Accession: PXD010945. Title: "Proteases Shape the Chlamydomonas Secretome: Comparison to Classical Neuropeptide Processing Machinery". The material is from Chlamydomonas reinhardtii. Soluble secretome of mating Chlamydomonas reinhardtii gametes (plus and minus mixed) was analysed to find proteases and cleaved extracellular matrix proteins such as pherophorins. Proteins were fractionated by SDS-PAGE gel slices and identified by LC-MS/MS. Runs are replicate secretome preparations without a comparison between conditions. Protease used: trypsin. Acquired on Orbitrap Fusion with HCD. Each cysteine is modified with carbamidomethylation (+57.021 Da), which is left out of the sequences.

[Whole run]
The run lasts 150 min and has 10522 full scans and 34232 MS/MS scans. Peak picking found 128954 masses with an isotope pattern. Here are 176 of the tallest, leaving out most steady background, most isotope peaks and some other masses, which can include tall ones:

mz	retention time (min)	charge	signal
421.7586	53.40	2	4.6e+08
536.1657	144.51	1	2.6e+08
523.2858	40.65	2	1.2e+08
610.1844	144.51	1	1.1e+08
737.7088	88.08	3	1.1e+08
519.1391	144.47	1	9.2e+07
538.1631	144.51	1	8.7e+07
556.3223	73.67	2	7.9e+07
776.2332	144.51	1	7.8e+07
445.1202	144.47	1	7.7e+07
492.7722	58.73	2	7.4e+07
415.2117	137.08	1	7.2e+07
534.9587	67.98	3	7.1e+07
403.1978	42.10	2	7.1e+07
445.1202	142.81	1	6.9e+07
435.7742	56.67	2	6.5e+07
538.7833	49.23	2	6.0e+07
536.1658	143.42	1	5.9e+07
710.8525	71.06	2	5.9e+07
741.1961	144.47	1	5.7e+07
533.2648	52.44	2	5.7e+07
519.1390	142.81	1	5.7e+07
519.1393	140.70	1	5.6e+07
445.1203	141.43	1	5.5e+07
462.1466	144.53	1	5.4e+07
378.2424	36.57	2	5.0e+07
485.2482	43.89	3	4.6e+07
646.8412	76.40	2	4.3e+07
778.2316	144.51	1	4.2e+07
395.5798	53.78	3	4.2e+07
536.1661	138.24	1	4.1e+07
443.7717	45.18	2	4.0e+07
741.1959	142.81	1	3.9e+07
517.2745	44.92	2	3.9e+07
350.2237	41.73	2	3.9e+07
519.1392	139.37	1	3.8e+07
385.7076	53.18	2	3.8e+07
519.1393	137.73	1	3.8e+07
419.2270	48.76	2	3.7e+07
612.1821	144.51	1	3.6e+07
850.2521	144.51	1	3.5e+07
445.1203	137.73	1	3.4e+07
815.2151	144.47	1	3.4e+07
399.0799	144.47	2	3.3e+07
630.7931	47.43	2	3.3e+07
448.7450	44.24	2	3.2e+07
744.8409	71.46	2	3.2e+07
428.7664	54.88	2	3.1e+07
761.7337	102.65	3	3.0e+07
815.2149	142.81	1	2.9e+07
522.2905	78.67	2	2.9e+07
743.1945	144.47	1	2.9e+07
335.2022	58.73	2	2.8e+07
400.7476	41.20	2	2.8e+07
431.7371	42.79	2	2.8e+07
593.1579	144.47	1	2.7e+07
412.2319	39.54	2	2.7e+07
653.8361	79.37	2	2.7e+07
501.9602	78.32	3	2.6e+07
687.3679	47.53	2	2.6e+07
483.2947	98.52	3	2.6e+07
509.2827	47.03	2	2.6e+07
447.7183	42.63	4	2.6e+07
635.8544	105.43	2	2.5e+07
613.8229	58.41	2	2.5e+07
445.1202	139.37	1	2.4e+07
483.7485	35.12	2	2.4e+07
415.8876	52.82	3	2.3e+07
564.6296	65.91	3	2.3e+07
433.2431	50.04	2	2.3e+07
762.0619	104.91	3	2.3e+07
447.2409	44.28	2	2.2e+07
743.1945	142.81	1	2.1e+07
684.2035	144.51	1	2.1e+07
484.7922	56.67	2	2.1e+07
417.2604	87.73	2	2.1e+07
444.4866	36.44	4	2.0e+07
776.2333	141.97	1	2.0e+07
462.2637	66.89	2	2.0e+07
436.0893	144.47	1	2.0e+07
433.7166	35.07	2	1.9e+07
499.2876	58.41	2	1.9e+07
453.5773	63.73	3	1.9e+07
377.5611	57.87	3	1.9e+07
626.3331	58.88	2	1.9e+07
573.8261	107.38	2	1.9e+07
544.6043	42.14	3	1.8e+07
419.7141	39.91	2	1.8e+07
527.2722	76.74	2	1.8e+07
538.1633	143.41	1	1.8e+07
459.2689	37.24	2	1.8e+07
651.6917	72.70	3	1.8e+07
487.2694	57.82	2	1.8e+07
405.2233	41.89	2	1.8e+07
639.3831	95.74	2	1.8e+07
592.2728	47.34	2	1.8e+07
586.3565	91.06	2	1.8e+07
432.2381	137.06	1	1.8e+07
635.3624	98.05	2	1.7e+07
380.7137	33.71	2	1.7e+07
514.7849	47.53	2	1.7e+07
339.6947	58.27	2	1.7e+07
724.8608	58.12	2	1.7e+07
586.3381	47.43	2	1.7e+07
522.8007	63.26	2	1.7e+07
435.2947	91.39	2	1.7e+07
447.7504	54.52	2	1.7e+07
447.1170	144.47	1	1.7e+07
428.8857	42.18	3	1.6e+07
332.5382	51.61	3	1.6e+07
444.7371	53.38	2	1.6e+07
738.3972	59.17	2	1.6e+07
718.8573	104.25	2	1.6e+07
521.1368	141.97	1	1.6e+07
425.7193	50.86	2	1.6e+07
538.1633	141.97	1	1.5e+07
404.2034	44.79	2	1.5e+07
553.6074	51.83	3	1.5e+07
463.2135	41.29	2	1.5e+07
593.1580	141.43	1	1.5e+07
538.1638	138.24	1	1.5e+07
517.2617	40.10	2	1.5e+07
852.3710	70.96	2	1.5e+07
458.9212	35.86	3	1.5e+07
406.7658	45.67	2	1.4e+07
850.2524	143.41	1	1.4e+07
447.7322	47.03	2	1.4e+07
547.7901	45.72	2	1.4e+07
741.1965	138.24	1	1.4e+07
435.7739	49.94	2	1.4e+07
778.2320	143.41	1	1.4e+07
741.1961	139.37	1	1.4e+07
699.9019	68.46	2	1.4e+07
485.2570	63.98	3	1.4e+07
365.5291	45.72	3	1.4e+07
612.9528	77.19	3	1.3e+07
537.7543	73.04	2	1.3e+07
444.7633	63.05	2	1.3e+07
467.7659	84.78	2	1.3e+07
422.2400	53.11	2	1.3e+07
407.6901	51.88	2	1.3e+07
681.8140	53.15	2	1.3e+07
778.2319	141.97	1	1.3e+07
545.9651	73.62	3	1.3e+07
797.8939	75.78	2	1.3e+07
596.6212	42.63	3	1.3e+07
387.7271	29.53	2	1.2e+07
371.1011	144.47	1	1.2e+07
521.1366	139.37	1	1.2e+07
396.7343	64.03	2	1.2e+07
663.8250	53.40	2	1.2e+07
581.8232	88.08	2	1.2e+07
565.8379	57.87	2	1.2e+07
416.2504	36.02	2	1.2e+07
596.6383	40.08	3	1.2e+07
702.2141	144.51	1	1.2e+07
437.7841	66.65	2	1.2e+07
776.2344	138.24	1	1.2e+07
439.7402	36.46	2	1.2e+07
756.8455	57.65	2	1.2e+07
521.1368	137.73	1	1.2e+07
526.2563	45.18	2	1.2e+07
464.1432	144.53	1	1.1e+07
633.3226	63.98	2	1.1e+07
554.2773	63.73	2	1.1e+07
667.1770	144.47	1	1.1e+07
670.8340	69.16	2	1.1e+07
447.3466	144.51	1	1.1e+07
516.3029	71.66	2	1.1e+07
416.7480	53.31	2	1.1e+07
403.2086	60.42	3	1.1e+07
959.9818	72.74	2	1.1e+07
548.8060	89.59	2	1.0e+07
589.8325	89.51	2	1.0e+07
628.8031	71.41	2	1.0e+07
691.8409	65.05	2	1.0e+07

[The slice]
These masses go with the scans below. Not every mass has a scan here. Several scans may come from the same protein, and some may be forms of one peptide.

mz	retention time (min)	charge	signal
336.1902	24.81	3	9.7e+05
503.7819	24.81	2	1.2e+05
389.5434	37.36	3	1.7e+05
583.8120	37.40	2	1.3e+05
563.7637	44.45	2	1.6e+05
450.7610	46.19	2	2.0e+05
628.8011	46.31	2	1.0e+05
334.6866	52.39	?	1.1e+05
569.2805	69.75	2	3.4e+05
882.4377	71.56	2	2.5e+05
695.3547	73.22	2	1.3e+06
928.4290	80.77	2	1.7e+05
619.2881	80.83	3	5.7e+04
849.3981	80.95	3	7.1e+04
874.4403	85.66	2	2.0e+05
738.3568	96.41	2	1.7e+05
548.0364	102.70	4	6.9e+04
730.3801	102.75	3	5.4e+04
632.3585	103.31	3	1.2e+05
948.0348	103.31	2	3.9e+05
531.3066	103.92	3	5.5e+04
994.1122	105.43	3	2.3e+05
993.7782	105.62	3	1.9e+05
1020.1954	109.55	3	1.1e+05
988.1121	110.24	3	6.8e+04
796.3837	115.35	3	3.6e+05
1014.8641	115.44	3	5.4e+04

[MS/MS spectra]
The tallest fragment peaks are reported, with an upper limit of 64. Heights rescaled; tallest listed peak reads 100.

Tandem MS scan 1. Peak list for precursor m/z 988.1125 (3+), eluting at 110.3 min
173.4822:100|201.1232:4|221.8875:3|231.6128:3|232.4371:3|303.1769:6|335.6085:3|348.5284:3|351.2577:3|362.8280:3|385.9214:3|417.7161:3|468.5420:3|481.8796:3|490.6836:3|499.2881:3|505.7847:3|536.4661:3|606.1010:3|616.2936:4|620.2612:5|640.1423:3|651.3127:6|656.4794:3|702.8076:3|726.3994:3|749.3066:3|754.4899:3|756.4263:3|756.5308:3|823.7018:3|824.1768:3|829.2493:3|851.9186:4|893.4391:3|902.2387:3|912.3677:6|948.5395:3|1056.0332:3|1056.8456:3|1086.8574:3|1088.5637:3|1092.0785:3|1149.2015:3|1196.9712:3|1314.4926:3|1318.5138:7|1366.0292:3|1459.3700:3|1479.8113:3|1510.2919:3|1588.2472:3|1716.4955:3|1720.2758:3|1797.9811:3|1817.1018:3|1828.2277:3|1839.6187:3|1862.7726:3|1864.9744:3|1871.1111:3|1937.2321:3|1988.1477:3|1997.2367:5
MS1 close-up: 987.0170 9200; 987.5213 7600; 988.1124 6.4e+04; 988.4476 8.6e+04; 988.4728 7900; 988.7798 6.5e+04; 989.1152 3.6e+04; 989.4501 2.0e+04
Ion assignments:
1318.5138 → y11+
303.1769 → y2+
912.3677 → y7+
620.2612 → y5+
201.1232 → b2+
749.3066 → y6+
499.2881 → b5+
Potential peptides:
1) SIIGQNCTIQDALVMGADYYESDDQR | high
From: Glucose-1-phosphate adenylyltransferase (CHLRE_13g567950v5, A0A2K3CZF3)

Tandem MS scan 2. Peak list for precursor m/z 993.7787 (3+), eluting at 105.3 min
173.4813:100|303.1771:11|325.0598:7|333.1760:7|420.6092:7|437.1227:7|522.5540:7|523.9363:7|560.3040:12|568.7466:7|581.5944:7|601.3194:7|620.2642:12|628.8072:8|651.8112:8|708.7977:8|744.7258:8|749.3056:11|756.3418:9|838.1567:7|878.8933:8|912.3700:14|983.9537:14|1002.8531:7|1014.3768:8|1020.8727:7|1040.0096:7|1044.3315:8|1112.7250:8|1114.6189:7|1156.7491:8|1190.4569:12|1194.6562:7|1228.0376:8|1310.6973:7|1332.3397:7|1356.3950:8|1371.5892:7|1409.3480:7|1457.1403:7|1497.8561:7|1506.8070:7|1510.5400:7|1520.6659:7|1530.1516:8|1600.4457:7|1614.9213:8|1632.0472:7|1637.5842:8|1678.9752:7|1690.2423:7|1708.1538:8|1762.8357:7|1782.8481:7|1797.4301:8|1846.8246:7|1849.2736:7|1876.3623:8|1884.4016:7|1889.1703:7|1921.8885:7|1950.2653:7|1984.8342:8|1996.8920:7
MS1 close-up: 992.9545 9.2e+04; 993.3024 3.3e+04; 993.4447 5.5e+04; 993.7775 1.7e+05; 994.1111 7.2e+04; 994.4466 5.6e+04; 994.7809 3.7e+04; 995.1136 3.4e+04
Ion assignments:
912.3700 → y7+
620.2642 → y5+
1190.4569 → y9+
749.3056 → y6+
303.1771 → y2+
Potential peptides:
1) SIIGQNCTIQDALVM[Oxidation]GADYYESDDQR picked at isotope +1 | low
From: Glucose-1-phosphate adenylyltransferase (CHLRE_13g567950v5, A0A2K3CZF3), if the peptide is right

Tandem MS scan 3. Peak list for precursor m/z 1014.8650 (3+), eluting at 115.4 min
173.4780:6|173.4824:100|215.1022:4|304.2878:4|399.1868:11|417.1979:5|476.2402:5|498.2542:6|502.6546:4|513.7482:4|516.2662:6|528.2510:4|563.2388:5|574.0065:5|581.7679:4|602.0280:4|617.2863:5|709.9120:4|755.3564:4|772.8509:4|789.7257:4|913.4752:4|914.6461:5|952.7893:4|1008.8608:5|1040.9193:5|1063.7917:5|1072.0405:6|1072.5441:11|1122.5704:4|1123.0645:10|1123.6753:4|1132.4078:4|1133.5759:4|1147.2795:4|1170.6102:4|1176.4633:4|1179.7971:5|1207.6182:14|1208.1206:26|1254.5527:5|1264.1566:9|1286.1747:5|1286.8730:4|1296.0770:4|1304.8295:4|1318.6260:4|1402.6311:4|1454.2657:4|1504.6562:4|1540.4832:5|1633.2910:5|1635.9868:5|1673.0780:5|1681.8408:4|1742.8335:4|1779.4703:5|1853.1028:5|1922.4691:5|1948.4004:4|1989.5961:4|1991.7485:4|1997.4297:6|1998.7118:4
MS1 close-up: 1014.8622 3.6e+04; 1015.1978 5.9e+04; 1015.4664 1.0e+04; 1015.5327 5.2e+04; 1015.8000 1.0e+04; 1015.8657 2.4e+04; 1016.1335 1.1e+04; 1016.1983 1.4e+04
Ion assignments:
1208.1206 → y22++ isotope
1207.6182 → y22++
1072.5441 → y19++ isotope
399.1868 → b4-H2O+
1123.0645 → y20++ isotope
1264.1566 → y23++
1072.0405 → y19++
498.2542 → b5-H2O+
516.2662 → b5+
417.1979 → b4+
1008.8608 → p-H2O+++
1122.5704 → y20++
215.1022 → b2+
Potential peptides:
1) VDTTVLGLTPEEAAEKPYIASMGIYVFK | low
From: Glucose-1-phosphate adenylyltransferase (CHLRE_13g567950v5, A0A2K3CZF3), if the peptide is right

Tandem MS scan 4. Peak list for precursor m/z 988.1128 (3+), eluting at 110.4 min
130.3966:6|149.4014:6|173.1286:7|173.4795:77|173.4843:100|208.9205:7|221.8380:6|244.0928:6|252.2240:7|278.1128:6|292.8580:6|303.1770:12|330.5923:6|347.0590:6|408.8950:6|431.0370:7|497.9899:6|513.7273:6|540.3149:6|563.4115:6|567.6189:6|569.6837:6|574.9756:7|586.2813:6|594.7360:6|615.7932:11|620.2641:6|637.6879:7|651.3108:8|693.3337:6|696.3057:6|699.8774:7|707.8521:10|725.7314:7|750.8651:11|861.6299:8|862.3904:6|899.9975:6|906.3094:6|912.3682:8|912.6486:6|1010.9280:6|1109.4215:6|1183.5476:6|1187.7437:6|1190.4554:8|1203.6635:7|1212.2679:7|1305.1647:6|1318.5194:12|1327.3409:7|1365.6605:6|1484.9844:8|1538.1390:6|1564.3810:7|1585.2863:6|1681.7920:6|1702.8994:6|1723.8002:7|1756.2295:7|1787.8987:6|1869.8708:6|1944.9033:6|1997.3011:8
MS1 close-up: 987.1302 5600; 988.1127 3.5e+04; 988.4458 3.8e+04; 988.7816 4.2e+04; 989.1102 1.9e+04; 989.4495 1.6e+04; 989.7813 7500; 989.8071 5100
The same precursor as scan 1 and at about the same time. Recurring here: scan 1's y2+, y5+, y7+ and y11+.
Ion assignments:
303.1770 → y2+
1318.5194 → y11+
1190.4554 → y9+
912.3682 → y7+
173.1286 → a2+
1869.8708 → b18-H2O+
620.2641 → y5+
Potential peptides:
1) SIIGQNCTIQDALVMGADYYESDDQR | low
From: Glucose-1-phosphate adenylyltransferase (CHLRE_13g567950v5, A0A2K3CZF3), if the peptide is right

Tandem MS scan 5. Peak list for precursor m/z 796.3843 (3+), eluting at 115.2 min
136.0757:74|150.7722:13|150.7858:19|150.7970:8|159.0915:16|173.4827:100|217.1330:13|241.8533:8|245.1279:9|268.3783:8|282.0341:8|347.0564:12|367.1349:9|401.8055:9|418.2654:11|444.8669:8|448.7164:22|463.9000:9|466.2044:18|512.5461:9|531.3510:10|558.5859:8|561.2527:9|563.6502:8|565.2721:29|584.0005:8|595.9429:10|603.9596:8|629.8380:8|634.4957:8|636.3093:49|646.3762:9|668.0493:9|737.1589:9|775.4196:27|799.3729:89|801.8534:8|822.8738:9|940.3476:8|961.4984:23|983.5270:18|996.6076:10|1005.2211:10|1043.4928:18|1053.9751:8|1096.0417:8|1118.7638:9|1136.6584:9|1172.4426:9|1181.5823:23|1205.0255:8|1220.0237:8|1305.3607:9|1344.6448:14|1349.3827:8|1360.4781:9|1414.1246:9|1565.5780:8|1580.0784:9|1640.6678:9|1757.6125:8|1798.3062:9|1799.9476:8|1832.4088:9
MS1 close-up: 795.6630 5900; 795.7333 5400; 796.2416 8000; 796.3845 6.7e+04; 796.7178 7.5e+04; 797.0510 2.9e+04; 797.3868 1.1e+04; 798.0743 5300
Ion assignments:
799.3729 → b7+
136.0757 → Y immonium
636.3093 → b6+
565.2721 → b5+
775.4196 → y7+
1181.5823 → y10+
961.4984 → y8+
448.7164 → b8++
466.2044 → b4+
1043.4928 → b9+
159.0915 → W immonium
1344.6448 → y11+
217.1330 → int. PF-CO
418.2654 → y4+
531.3510 → y5+
646.3762 → y6+
245.1279 → int. PF
367.1349 → b3+
Potential peptides:
1) DHNVVAYPFYGYWEDIGTIK | very high
From: Glucose-1-phosphate adenylyltransferase (CHLRE_13g567950v5, A0A2K3CZF3)

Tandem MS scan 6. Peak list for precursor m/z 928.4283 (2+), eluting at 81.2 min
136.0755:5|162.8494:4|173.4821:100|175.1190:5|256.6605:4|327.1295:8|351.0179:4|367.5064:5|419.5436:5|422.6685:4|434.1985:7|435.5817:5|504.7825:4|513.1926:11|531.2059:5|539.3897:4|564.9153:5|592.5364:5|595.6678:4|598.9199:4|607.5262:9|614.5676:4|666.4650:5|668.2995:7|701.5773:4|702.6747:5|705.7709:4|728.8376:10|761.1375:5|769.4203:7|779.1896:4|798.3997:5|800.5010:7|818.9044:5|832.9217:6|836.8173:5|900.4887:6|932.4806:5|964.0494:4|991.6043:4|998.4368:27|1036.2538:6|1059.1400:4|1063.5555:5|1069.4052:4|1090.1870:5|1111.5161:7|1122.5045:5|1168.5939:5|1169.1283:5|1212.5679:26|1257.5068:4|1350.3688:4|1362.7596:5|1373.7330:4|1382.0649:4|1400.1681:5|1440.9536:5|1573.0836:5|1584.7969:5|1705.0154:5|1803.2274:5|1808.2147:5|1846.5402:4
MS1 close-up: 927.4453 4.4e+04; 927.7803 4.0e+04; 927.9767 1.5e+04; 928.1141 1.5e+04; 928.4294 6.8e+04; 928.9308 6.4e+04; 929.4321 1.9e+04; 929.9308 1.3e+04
Ion assignments:
998.4368 → y9+
1212.5679 → y11+
513.1926 → b5-H2O+
327.1295 → b3-H2O+
1111.5161 → y10+
434.1985 → y4+
668.2995 → y6+
175.1190 → y1+
136.0755 → Y immonium
531.2059 → b5+
Potential peptides:
1) ETNADITIGCIAYGSDR | high
From: Glucose-1-phosphate adenylyltransferase (CHLRE_13g567950v5, A0A2K3CZF3)

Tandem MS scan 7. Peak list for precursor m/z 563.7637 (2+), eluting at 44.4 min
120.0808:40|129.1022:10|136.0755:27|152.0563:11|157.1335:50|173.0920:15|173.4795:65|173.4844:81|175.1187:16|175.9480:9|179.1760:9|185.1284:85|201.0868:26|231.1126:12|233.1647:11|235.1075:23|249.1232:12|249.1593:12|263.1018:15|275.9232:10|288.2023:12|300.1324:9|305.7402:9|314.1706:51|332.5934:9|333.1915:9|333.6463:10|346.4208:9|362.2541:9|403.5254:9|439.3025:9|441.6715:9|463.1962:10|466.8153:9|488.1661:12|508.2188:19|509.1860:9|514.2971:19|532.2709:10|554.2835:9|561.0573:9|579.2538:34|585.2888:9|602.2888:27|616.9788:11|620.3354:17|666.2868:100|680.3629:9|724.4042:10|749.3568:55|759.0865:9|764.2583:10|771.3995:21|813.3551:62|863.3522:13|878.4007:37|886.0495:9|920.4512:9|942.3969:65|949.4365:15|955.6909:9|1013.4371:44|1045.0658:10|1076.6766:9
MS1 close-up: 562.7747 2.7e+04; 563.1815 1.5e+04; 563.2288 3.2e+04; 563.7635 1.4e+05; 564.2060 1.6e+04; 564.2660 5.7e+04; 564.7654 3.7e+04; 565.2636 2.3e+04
Ion assignments:
666.2868 → y6+
185.1284 → b2+
942.3969 → y8+
813.3551 → y7+
749.3568 → y7-CH4SO+
314.1706 → b3+
157.1335 → a2+
1013.4371 → y9+
120.0808 → F immonium
878.4007 → y8-CH4SO+
579.2538 → y5+
602.2888 → y6-CH4SO+
201.0868 → int. AE
235.1075 → int. FS
508.2188 → y4+
175.1187 → y1+
949.4365 → y9-CH4SO+
173.0920 → int. AE-CO
333.6463 → y6++
Potential peptides:
1) IAEFSAEM[Oxidation]GR | very high
From: Uncharacterized protein (CHLRE_02g099150v5, A8I1Y7)

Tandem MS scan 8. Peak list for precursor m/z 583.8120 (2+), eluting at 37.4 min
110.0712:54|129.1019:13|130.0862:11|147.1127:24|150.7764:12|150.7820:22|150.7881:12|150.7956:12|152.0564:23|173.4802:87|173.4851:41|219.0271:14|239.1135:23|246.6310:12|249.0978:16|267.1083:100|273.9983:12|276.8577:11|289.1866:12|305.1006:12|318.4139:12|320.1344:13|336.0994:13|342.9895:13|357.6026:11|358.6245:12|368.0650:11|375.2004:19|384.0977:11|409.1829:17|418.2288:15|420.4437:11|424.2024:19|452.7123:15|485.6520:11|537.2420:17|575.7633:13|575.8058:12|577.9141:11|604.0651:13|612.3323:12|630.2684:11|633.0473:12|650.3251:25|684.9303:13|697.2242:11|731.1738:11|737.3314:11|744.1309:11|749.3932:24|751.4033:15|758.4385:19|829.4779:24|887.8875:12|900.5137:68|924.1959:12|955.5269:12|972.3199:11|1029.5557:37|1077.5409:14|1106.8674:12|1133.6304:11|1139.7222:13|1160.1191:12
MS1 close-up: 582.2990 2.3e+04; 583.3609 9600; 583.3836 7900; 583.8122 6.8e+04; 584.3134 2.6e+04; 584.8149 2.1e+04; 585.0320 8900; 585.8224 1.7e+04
Ion assignments:
267.1083 → b2+
900.5137 → y10+
110.0712 → H immonium
1029.5557 → y11+
650.3251 → b7+
829.4779 → y9+
147.1127 → y1+
749.3932 → b8+
239.1135 → a2+
758.4385 → y8+
375.2004 → b8++
537.2420 → b6+
409.1829 → b4+
249.0978 → b2-H2O+
418.2288 → y4+
320.1344 → b3-H2O+
129.1019 → y1-H2O+
289.1866 → y3+
130.0862 → y1-NH3+
Potential peptides:
1) HEAAGALVEAAK | very high
From: Uncharacterized protein (CHLRE_02g099150v5, A8I1Y7)

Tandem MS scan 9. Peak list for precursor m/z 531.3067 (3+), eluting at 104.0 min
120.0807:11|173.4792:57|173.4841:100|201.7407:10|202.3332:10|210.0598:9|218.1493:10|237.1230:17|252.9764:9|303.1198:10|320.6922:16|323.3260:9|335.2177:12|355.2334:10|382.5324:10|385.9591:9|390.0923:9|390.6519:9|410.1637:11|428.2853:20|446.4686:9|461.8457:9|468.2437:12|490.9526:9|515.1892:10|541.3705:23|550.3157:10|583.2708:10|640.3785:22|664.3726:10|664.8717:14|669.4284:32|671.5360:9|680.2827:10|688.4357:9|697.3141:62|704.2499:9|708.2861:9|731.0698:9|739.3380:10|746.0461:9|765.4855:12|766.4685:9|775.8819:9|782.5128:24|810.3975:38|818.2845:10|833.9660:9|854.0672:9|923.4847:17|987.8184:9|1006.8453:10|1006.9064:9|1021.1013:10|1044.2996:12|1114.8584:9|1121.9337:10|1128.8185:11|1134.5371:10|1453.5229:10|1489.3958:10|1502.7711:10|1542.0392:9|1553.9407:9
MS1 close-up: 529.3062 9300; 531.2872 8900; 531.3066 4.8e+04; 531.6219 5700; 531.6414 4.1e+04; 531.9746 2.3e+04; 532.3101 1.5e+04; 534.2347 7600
Ion assignments:
697.3141 → y6+
810.3975 → y7+
669.4284 → b6+
782.5128 → b7+
541.3705 → b5+
428.2853 → b4+
923.4847 → y8+
468.2437 → y4+
335.2177 → b6++
765.4855 → b7-NH3+
218.1493 → y2+
355.2334 → int. LLQ
680.2827 → y6-NH3+
583.2708 → y5+
Potential peptides:
1) KSVLLQLLNDSYAK | very high
From: Glucose-1-phosphate adenylyltransferase (CHLRE_13g567950v5, A0A2K3CZF3)

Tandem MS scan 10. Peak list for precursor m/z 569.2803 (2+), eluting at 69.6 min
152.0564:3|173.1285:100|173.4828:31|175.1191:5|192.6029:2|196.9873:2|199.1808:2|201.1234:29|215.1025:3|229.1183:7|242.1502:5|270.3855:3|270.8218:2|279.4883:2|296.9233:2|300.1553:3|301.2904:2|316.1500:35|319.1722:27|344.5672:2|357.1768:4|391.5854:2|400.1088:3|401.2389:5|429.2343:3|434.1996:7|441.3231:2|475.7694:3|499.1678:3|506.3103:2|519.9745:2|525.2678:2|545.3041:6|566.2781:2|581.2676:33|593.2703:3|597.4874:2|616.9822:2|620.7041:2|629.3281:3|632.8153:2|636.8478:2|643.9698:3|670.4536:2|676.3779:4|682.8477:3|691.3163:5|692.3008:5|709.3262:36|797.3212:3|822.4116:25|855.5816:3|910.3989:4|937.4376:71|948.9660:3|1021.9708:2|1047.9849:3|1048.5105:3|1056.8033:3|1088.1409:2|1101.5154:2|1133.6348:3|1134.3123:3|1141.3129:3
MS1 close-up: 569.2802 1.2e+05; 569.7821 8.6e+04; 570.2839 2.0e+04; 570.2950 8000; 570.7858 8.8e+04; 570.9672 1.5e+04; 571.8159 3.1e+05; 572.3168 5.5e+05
Ion assignments:
173.1285 → a2+
937.4376 → y8+
709.3262 → y6+
316.1500 → b3+
581.2676 → y5+
201.1234 → b2+
319.1722 → y3+
822.4116 → y7+
229.1183 → int. ID
434.1996 → y4+
242.1502 → int. LQ
692.3008 → y6-NH3+
691.3163 → y6-H2O+
401.2389 → a4+
175.1191 → y1+
357.1768 → int. DLQ
429.2343 → b4+
Potential peptides:
1) SIDLQFDGSR | very high
From: Uncharacterized protein (CHLRE_02g099150v5, A8I1Y7)

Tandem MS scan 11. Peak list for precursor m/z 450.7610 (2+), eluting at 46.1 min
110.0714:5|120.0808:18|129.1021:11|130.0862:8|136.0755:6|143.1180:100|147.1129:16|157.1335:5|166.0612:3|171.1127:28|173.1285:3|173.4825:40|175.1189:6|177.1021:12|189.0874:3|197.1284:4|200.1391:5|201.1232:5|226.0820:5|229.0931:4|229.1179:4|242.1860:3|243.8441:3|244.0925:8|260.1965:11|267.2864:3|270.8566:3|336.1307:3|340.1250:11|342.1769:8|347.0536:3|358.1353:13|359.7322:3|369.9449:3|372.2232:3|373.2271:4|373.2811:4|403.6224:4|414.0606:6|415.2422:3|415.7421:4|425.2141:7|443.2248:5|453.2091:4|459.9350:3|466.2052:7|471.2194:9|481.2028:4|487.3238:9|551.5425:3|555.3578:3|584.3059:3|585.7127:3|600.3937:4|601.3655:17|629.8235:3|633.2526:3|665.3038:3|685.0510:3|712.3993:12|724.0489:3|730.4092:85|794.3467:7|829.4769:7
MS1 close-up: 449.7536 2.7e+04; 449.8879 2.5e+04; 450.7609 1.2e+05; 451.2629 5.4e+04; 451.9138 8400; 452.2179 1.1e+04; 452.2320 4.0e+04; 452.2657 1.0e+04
Ion assignments:
143.1180 → a2+
730.4092 → y6+
171.1127 → b2+
601.3655 → y5+
147.1129 → y1+
358.1353 → int. ENN
712.3993 → y6-H2O+
340.1250 → int. ENN-H2O
260.1965 → y2+
129.1021 → y1-H2O+
471.2194 → int. ENNL
487.3238 → y4+
130.0862 → y1-NH3+
244.0925 → int. EN
342.1769 → int. NNL
829.4769 → y7+
201.1232 → int. VE-CO
226.0820 → int. EN-H2O
373.2811 → y3+
229.0931 → int. NN
229.1179 → int. VE
415.7421 → y7++ isotope
415.2422 → y7++
242.1860 → y2-H2O+
Potential peptides:
1) AVENNLLK | very high
From: Uncharacterized protein (CHLRE_02g099150v5, A8I1Y7)

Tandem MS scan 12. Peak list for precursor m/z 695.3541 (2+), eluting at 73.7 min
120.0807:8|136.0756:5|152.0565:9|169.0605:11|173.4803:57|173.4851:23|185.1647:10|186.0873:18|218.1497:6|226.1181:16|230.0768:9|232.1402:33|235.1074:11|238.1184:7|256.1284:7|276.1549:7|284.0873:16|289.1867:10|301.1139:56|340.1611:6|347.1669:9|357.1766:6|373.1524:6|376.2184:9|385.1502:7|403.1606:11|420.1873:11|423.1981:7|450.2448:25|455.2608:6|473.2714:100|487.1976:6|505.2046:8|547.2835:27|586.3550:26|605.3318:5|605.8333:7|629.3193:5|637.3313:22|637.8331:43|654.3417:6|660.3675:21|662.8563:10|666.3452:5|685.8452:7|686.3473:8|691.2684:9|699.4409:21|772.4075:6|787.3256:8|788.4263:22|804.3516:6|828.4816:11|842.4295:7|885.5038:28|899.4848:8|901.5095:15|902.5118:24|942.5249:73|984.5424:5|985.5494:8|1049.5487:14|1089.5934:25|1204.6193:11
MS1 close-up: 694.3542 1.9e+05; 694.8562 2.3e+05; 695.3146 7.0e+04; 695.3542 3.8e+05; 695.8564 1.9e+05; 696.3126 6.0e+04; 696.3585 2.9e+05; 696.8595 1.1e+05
Ion assignments:
473.2714 → y5+
942.5249 → y10+
301.1139 → b3+
885.5038 → y9+
586.3550 → y6+
1089.5934 → y11+
699.4409 → y7+
186.0873 → b2+
284.0873 → b3-NH3+
828.4816 → y8+
169.0605 → b2-NH3+
1204.6193 → y12+
289.1867 → y3+
691.2684 → b7+
376.2184 → y4+
230.0768 → int. ND
120.0807 → F immonium
505.2046 → b5+
686.3473 → p-H2O++
787.3256 → b8-NH3+
238.1184 → int. PSA-H2O
256.1284 → int. PSA
218.1497 → y2+
455.2608 → y5-H2O+
804.3516 → b8+
357.1766 → int. GGEI
487.1976 → b5-H2O+
Potential peptides:
1) ANDFGGEIIPSAAK | very high
From: Glucose-1-phosphate adenylyltransferase (CHLRE_13g567950v5, A0A2K3CZF3)

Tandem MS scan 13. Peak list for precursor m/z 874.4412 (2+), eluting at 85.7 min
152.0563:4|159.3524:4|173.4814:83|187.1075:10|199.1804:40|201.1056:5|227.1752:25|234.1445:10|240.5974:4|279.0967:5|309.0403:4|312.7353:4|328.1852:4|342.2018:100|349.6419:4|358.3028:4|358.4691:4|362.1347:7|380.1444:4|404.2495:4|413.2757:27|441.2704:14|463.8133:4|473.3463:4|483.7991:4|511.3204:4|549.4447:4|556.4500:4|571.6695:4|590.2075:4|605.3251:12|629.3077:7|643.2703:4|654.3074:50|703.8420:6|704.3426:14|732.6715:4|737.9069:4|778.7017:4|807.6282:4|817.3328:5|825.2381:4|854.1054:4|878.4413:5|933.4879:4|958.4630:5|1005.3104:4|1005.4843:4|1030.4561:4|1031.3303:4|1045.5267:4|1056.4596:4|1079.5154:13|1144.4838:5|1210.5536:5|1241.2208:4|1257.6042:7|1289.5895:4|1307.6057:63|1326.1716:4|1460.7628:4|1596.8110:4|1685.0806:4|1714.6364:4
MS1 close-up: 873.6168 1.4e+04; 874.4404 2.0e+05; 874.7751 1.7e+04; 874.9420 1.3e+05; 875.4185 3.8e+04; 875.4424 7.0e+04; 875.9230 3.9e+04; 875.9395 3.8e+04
Ion assignments:
342.2018 → b3+
1307.6057 → y12+
654.3074 → y12++
199.1804 → a2+
413.2757 → a4+
227.1752 → b2+
441.2704 → b4+
1079.5154 → y10+
605.3251 → y6+
234.1445 → y2+
1257.6042 → b11+
703.8420 → y13++
878.4413 → y8+
1210.5536 → y11+
1289.5895 → y12-H2O+
590.2075 → int. PMSNC
328.1852 → int. IDV
404.2495 → y4+
Potential peptides:
1) LIDVPMSNCINSGISK | very high
From: Glucose-1-phosphate adenylyltransferase (CHLRE_13g567950v5, A0A2K3CZF3)

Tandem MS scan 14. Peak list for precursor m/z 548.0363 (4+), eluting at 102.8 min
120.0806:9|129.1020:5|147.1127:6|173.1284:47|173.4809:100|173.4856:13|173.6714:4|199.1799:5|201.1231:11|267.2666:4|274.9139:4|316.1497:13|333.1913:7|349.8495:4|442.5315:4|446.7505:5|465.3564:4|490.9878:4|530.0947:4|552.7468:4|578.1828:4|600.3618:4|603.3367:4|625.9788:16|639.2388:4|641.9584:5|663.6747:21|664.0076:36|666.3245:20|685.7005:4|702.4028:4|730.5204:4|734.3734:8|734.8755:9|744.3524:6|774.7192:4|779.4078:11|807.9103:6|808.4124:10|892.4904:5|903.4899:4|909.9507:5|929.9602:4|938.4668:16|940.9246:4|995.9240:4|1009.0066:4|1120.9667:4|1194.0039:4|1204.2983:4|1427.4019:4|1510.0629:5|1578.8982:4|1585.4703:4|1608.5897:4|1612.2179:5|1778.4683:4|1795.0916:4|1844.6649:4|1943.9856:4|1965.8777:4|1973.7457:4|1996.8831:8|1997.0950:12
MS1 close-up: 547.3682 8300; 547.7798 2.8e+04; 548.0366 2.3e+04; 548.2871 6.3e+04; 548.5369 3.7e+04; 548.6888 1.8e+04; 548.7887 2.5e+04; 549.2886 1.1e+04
Ion assignments:
173.1284 → a2+
664.0076 → y18+++ isotope
663.6747 → y18+++
938.4668 → y17++
625.9788 → y17+++
779.4078 → b8+
201.1231 → b2+
808.4124 → y14++ isotope
120.0806 → F immonium
734.8755 → y13++ isotope
734.3734 → y13++
807.9103 → y14++
147.1127 → y1+
909.9507 → y16++
129.1020 → y1-H2O+
702.4028 → y6+
929.9602 → y17-NH3++
Potential peptides:
1) SLLGGFFGNKHEEAAELLEK | high
From: Uncharacterized protein (CHLRE_02g099150v5, A8I1Y7)

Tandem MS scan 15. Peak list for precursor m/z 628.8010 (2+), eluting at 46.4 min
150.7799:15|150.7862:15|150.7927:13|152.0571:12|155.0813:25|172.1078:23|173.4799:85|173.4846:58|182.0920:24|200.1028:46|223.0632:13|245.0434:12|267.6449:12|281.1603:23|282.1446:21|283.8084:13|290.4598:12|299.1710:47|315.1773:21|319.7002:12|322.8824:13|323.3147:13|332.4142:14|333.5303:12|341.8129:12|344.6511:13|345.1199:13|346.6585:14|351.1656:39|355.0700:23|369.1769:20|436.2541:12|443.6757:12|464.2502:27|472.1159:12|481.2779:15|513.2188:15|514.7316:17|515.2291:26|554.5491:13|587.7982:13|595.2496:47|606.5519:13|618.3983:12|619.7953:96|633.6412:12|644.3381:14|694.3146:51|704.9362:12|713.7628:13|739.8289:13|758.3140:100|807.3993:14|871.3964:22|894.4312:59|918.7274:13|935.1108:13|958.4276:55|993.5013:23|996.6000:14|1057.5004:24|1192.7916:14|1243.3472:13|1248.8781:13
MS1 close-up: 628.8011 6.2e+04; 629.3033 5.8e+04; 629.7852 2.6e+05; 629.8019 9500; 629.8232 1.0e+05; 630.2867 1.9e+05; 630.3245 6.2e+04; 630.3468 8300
Ion assignments:
758.3140 → y6+
619.7953 → p-H2O++
894.4312 → y8-CH4SO+
958.4276 → y8+
694.3146 → y6-CH4SO+
299.1710 → b3+
595.2496 → y5+
200.1028 → b2+
1057.5004 → y9+
182.0920 → b2-H2O+
172.1078 → a2+
281.1603 → b3-H2O+
993.5013 → y9-CH4SO+
871.3964 → y7+
282.1446 → b3-NH3+
315.1773 → y3-CH4SO+
369.1769 → b4-NH3+
481.2779 → b5-H2O+
644.3381 → b6-H2O+
807.3993 → y7-CH4SO+
Potential peptides:
1) QAVSIYTDM[Oxidation]GR | very high
From: Uncharacterized protein (CHLRE_02g099150v5, A8I1Y7)

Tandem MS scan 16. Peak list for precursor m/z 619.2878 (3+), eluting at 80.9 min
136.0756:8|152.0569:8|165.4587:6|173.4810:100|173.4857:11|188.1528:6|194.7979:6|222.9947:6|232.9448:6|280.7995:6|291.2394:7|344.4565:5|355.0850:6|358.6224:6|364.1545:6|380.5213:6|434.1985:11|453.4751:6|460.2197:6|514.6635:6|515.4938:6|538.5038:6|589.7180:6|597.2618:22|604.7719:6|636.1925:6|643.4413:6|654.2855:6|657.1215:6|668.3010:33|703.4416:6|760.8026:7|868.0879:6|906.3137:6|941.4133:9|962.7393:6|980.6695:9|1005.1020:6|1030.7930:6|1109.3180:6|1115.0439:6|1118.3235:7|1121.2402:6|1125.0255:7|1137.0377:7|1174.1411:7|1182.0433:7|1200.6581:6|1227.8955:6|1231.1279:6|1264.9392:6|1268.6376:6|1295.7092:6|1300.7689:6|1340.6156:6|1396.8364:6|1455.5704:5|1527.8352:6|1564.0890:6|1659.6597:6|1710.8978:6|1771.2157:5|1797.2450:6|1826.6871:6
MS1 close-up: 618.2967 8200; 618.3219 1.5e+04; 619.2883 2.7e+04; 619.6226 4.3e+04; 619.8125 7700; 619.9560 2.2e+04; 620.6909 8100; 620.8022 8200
Ion assignments:
668.3010 → y6+
597.2618 → y5+
434.1985 → y4+
941.4133 → y8+
136.0756 → Y immonium
Potential peptides:
1) ETNADITIGCIAYGSDR | high
From: Glucose-1-phosphate adenylyltransferase (CHLRE_13g567950v5, A0A2K3CZF3)

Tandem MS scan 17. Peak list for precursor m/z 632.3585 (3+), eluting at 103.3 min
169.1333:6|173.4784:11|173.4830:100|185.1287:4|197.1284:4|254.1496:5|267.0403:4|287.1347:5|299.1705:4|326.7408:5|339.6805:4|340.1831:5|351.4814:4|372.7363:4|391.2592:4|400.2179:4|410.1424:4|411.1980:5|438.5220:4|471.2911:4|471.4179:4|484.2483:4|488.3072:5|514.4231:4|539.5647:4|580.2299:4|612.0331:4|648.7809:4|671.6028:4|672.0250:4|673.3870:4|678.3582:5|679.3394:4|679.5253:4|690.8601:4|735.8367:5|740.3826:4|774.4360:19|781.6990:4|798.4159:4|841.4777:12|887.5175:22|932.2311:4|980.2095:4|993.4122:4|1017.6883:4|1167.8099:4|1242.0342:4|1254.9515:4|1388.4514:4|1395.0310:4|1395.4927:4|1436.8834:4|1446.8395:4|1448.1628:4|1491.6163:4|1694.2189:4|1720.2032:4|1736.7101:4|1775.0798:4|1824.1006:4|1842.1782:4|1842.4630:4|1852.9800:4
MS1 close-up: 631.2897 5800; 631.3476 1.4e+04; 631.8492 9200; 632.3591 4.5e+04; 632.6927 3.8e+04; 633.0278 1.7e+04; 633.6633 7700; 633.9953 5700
Ion assignments:
887.5175 → y8+
774.4360 → y7+
841.4777 → y17++
488.3072 → y4+
673.3870 → y6+
Potential peptides:
1) GGVPVGIGANSVITNAIIDK | high
From: Glucose-1-phosphate adenylyltransferase (CHLRE_13g567950v5, A0A2K3CZF3)

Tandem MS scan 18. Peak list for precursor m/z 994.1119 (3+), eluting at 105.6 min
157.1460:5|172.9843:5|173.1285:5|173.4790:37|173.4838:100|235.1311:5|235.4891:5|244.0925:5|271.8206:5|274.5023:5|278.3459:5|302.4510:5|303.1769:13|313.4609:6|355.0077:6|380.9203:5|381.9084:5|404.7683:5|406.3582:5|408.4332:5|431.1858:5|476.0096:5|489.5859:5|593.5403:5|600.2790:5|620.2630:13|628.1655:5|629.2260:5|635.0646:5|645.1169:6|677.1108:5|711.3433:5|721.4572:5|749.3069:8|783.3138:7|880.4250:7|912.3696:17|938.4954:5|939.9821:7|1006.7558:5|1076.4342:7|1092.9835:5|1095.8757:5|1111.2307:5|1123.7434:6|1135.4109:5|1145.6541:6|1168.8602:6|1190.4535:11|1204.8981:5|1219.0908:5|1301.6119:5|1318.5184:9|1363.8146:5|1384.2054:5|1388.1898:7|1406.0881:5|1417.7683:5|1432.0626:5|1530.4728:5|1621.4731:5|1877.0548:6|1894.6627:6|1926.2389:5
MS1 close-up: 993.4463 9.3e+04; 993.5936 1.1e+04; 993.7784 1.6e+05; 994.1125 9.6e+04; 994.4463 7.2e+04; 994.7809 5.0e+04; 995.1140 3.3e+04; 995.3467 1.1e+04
Ion assignments:
912.3696 → y7+
303.1769 → y2+
620.2630 → y5+
1190.4535 → y9+
1318.5184 → y11+
749.3069 → y6+
173.1285 → a2+
1301.6119 → b12+
Potential peptides:
1) SIIGQNCTIQDALVM[Oxidation]GADYYESDDQR picked at isotope +2 | high
From: Glucose-1-phosphate adenylyltransferase (CHLRE_13g567950v5, A0A2K3CZF3)

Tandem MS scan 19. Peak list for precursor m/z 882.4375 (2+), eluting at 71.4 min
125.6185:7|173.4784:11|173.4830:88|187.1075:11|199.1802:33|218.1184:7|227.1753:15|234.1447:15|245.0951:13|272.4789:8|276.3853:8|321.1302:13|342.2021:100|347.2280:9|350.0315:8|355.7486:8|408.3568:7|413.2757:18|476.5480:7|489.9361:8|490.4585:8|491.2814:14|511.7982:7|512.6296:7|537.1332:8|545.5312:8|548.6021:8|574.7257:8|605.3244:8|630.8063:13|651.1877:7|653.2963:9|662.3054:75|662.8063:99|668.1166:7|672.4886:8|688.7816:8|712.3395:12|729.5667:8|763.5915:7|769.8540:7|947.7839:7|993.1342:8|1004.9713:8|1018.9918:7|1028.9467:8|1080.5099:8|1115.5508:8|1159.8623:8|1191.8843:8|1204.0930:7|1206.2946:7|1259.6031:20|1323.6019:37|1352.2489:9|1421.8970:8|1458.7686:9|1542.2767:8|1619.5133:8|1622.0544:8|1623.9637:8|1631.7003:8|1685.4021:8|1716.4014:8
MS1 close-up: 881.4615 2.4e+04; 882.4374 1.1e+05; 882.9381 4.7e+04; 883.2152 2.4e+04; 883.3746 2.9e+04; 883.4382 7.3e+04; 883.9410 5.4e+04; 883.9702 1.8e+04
Relative to scan 13, this peptide measures about 15.99 Da heavier. The peaks in common include that scan's b2+, b3+, y2+ and y6+. Moved by the same mass, divided by the ion's charge: that scan's y12+ to 1323.6019, y12++ to 662.3054.
Ion assignments:
342.2021 → b3+
662.8063 → y12++ isotope
662.3054 → y12++
1323.6019 → y12+
199.1802 → a2+
1259.6031 → y12-CH4SO+
227.1753 → b2+
234.1447 → y2+
491.2814 → y5+
653.2963 → y12-H2O++
347.2280 → y3+
605.3244 → y6+
Potential peptides:
1) LIDVPM[Oxidation]SNCINSGISK | high
From: Glucose-1-phosphate adenylyltransferase (CHLRE_13g567950v5, A0A2K3CZF3)

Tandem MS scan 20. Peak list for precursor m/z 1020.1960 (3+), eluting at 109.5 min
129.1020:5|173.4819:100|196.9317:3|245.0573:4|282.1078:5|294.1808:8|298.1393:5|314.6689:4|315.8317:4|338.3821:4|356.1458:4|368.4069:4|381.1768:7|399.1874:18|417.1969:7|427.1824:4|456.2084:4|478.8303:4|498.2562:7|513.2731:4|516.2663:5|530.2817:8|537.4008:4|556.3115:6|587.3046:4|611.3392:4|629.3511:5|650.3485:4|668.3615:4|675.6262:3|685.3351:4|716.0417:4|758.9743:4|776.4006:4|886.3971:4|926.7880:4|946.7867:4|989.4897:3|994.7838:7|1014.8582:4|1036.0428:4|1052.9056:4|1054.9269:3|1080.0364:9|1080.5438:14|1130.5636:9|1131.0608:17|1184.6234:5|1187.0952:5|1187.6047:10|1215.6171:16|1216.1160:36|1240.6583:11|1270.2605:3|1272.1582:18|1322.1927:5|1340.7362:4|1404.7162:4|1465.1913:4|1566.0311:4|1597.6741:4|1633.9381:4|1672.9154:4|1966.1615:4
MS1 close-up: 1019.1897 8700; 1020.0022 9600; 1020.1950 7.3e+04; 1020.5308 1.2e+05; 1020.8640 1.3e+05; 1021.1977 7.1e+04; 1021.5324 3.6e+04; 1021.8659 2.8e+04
Ion assignments:
1216.1160 → y22++ isotope
399.1874 → b4-H2O+
1272.1582 → y23++
1131.0608 → y20++ isotope
1215.6171 → y22++
1080.5438 → y19++ isotope
1187.6047 → y21++ isotope
1080.0364 → y19++
1130.5636 → y20++
294.1808 → y2+
498.2562 → b5-H2O+
417.1969 → b4+
556.3115 → y4+
1187.0952 → y21++
516.2663 → b5+
629.3511 → b6+
129.1020 → y1-H2O+
298.1393 → b3-H2O+
668.3615 → b7-H2O+
427.1824 → int. PEEA
1404.7162 → y12+
356.1458 → int. PEE
611.3392 → b6-H2O+
Potential peptides:
1) VDTTVLGLTPEEAAEKPYIASM[Oxidation]GIYVFK | high
From: Glucose-1-phosphate adenylyltransferase (CHLRE_13g567950v5, A0A2K3CZF3)

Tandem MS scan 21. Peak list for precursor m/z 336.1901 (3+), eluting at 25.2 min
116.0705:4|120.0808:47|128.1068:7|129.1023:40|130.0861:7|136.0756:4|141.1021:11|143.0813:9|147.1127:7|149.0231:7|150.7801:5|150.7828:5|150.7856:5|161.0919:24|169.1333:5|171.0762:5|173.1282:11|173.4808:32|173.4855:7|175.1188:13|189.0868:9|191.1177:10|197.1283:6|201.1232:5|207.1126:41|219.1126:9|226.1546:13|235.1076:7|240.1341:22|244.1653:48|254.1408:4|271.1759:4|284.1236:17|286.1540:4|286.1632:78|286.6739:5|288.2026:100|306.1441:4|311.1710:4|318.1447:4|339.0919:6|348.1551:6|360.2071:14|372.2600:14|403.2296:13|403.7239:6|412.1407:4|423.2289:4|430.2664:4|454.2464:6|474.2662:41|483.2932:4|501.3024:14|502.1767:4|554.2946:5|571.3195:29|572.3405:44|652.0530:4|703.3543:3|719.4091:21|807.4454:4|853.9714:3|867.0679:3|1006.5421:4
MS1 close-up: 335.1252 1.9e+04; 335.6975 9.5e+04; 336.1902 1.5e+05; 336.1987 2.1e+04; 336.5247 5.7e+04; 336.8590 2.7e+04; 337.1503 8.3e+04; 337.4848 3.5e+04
Ion assignments:
244.1653 → y2+
120.0808 → F immonium
572.3405 → y5+
129.1023 → y1-H2O+
719.4091 → y6+
372.2600 → y3+
501.3024 → y4+
360.2071 → y6++
226.1546 → y2-H2O+
173.1282 → a2+
147.1127 → y1+
130.0861 → y1-NH3+
403.7239 → y7++
348.1551 → int. FAE
454.2464 → y8++
201.1232 → b2+
286.6739 → y5++
483.2932 → y4-H2O+
306.1441 → int. SFA
Potential peptides:
1) VTSFAEKPK | very high
From: Glucose-1-phosphate adenylyltransferase (CHLRE_13g567950v5, A0A2K3CZF3)

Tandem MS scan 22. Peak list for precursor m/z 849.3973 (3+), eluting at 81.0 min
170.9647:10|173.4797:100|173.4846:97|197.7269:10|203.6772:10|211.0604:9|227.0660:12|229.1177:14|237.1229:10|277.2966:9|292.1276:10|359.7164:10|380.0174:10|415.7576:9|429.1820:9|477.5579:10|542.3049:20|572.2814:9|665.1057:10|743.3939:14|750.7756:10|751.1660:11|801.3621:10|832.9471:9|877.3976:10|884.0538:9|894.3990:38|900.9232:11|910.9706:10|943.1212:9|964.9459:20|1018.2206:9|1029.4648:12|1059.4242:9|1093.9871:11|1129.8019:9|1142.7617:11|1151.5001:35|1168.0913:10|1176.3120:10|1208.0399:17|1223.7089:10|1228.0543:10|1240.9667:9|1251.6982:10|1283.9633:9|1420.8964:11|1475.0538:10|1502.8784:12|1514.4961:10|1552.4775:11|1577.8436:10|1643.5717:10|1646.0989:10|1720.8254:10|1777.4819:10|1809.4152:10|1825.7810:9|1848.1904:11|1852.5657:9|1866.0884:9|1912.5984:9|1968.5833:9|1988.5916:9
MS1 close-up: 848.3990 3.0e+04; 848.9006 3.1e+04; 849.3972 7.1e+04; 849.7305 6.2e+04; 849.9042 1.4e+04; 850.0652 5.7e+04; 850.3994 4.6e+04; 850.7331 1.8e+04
Ion assignments:
1151.5001 → b24++
964.9459 → b21++
542.3049 → b10++
1208.0399 → b25++
743.3939 → b6+
1029.4648 → b22++
1093.9871 → b23++
Potential peptides:
1) KKIEEDALGVGSGGGGGGDDEEEDLL | high
From: Uncharacterized protein (CHLRE_02g099150v5, A8I1Y7)

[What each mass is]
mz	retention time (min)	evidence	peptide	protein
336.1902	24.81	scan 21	VTSFAEKPK	Glucose-1-phosphate adenylyltransferase (A0A2K3CZF3)
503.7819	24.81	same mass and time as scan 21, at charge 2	VTSFAEKPK	Glucose-1-phosphate adenylyltransferase (A0A2K3CZF3)
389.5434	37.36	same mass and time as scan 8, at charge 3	HEAAGALVEAAK	Uncharacterized protein (A8I1Y7)
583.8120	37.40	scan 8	HEAAGALVEAAK	Uncharacterized protein (A8I1Y7)
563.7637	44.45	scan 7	IAEFSAEM[Oxidation]GR	Uncharacterized protein (A8I1Y7)
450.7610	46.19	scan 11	AVENNLLK	Uncharacterized protein (A8I1Y7)
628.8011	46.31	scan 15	QAVSIYTDM[Oxidation]GR	Uncharacterized protein (A8I1Y7)
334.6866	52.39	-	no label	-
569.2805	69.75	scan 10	SIDLQFDGSR	Uncharacterized protein (A8I1Y7)
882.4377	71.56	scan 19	LIDVPM[Oxidation]SNCINSGISK	Glucose-1-phosphate adenylyltransferase (A0A2K3CZF3)
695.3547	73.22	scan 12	ANDFGGEIIPSAAK	Glucose-1-phosphate adenylyltransferase (A0A2K3CZF3)
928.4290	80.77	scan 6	ETNADITIGCIAYGSDR	Glucose-1-phosphate adenylyltransferase (A0A2K3CZF3)
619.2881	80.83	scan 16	ETNADITIGCIAYGSDR	Glucose-1-phosphate adenylyltransferase (A0A2K3CZF3)
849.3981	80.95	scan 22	KKIEEDALGVGSGGGGGGDDEEEDLL	Uncharacterized protein (A8I1Y7)
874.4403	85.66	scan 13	LIDVPMSNCINSGISK	Glucose-1-phosphate adenylyltransferase (A0A2K3CZF3)
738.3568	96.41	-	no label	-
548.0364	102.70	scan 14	SLLGGFFGNKHEEAAELLEK	Uncharacterized protein (A8I1Y7)
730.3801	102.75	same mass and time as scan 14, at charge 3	SLLGGFFGNKHEEAAELLEK	Uncharacterized protein (A8I1Y7)
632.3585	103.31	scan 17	GGVPVGIGANSVITNAIIDK	Glucose-1-phosphate adenylyltransferase (A0A2K3CZF3)
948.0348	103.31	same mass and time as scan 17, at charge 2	GGVPVGIGANSVITNAIIDK	Glucose-1-phosphate adenylyltransferase (A0A2K3CZF3)
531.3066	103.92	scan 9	KSVLLQLLNDSYAK	Glucose-1-phosphate adenylyltransferase (A0A2K3CZF3)
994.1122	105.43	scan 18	SIIGQNCTIQDALVM[Oxidation]GADYYESDDQR picked at isotope +2	Glucose-1-phosphate adenylyltransferase (A0A2K3CZF3)
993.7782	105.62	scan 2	SIIGQNCTIQDALVM[Oxidation]GADYYESDDQR picked at isotope +1 (uncertain)	Glucose-1-phosphate adenylyltransferase (A0A2K3CZF3), if the peptide is right
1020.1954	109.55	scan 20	VDTTVLGLTPEEAAEKPYIASM[Oxidation]GIYVFK	Glucose-1-phosphate adenylyltransferase (A0A2K3CZF3)
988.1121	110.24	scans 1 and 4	SIIGQNCTIQDALVMGADYYESDDQR	Glucose-1-phosphate adenylyltransferase (A0A2K3CZF3)
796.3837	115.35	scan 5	DHNVVAYPFYGYWEDIGTIK	Glucose-1-phosphate adenylyltransferase (A0A2K3CZF3)
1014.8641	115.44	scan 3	VDTTVLGLTPEEAAEKPYIASMGIYVFK (uncertain)	Glucose-1-phosphate adenylyltransferase (A0A2K3CZF3), if the peptide is right

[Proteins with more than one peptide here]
- Scans 1, 5, 6, 9, 12, 13, 16, 17, 18, 19, 20 and 21: 9 peptides of Glucose-1-phosphate adenylyltransferase (CHLRE_13g567950v5, A0A2K3CZF3). These scans cover residues 112-127, 223-239, 254-262, 272-347, 414-439 and 446-465 of its 512 residues. Scans 2, 3 and 4 may belong here too.
- Scans 7, 8, 10, 11, 14, 15 and 22: 7 peptides of Uncharacterized protein (CHLRE_02g099150v5, A8I1Y7). These scans cover residues 21-40, 72-83, 99-109, 160-169, 184-191, 223-232 and 278-303 of its 303 residues.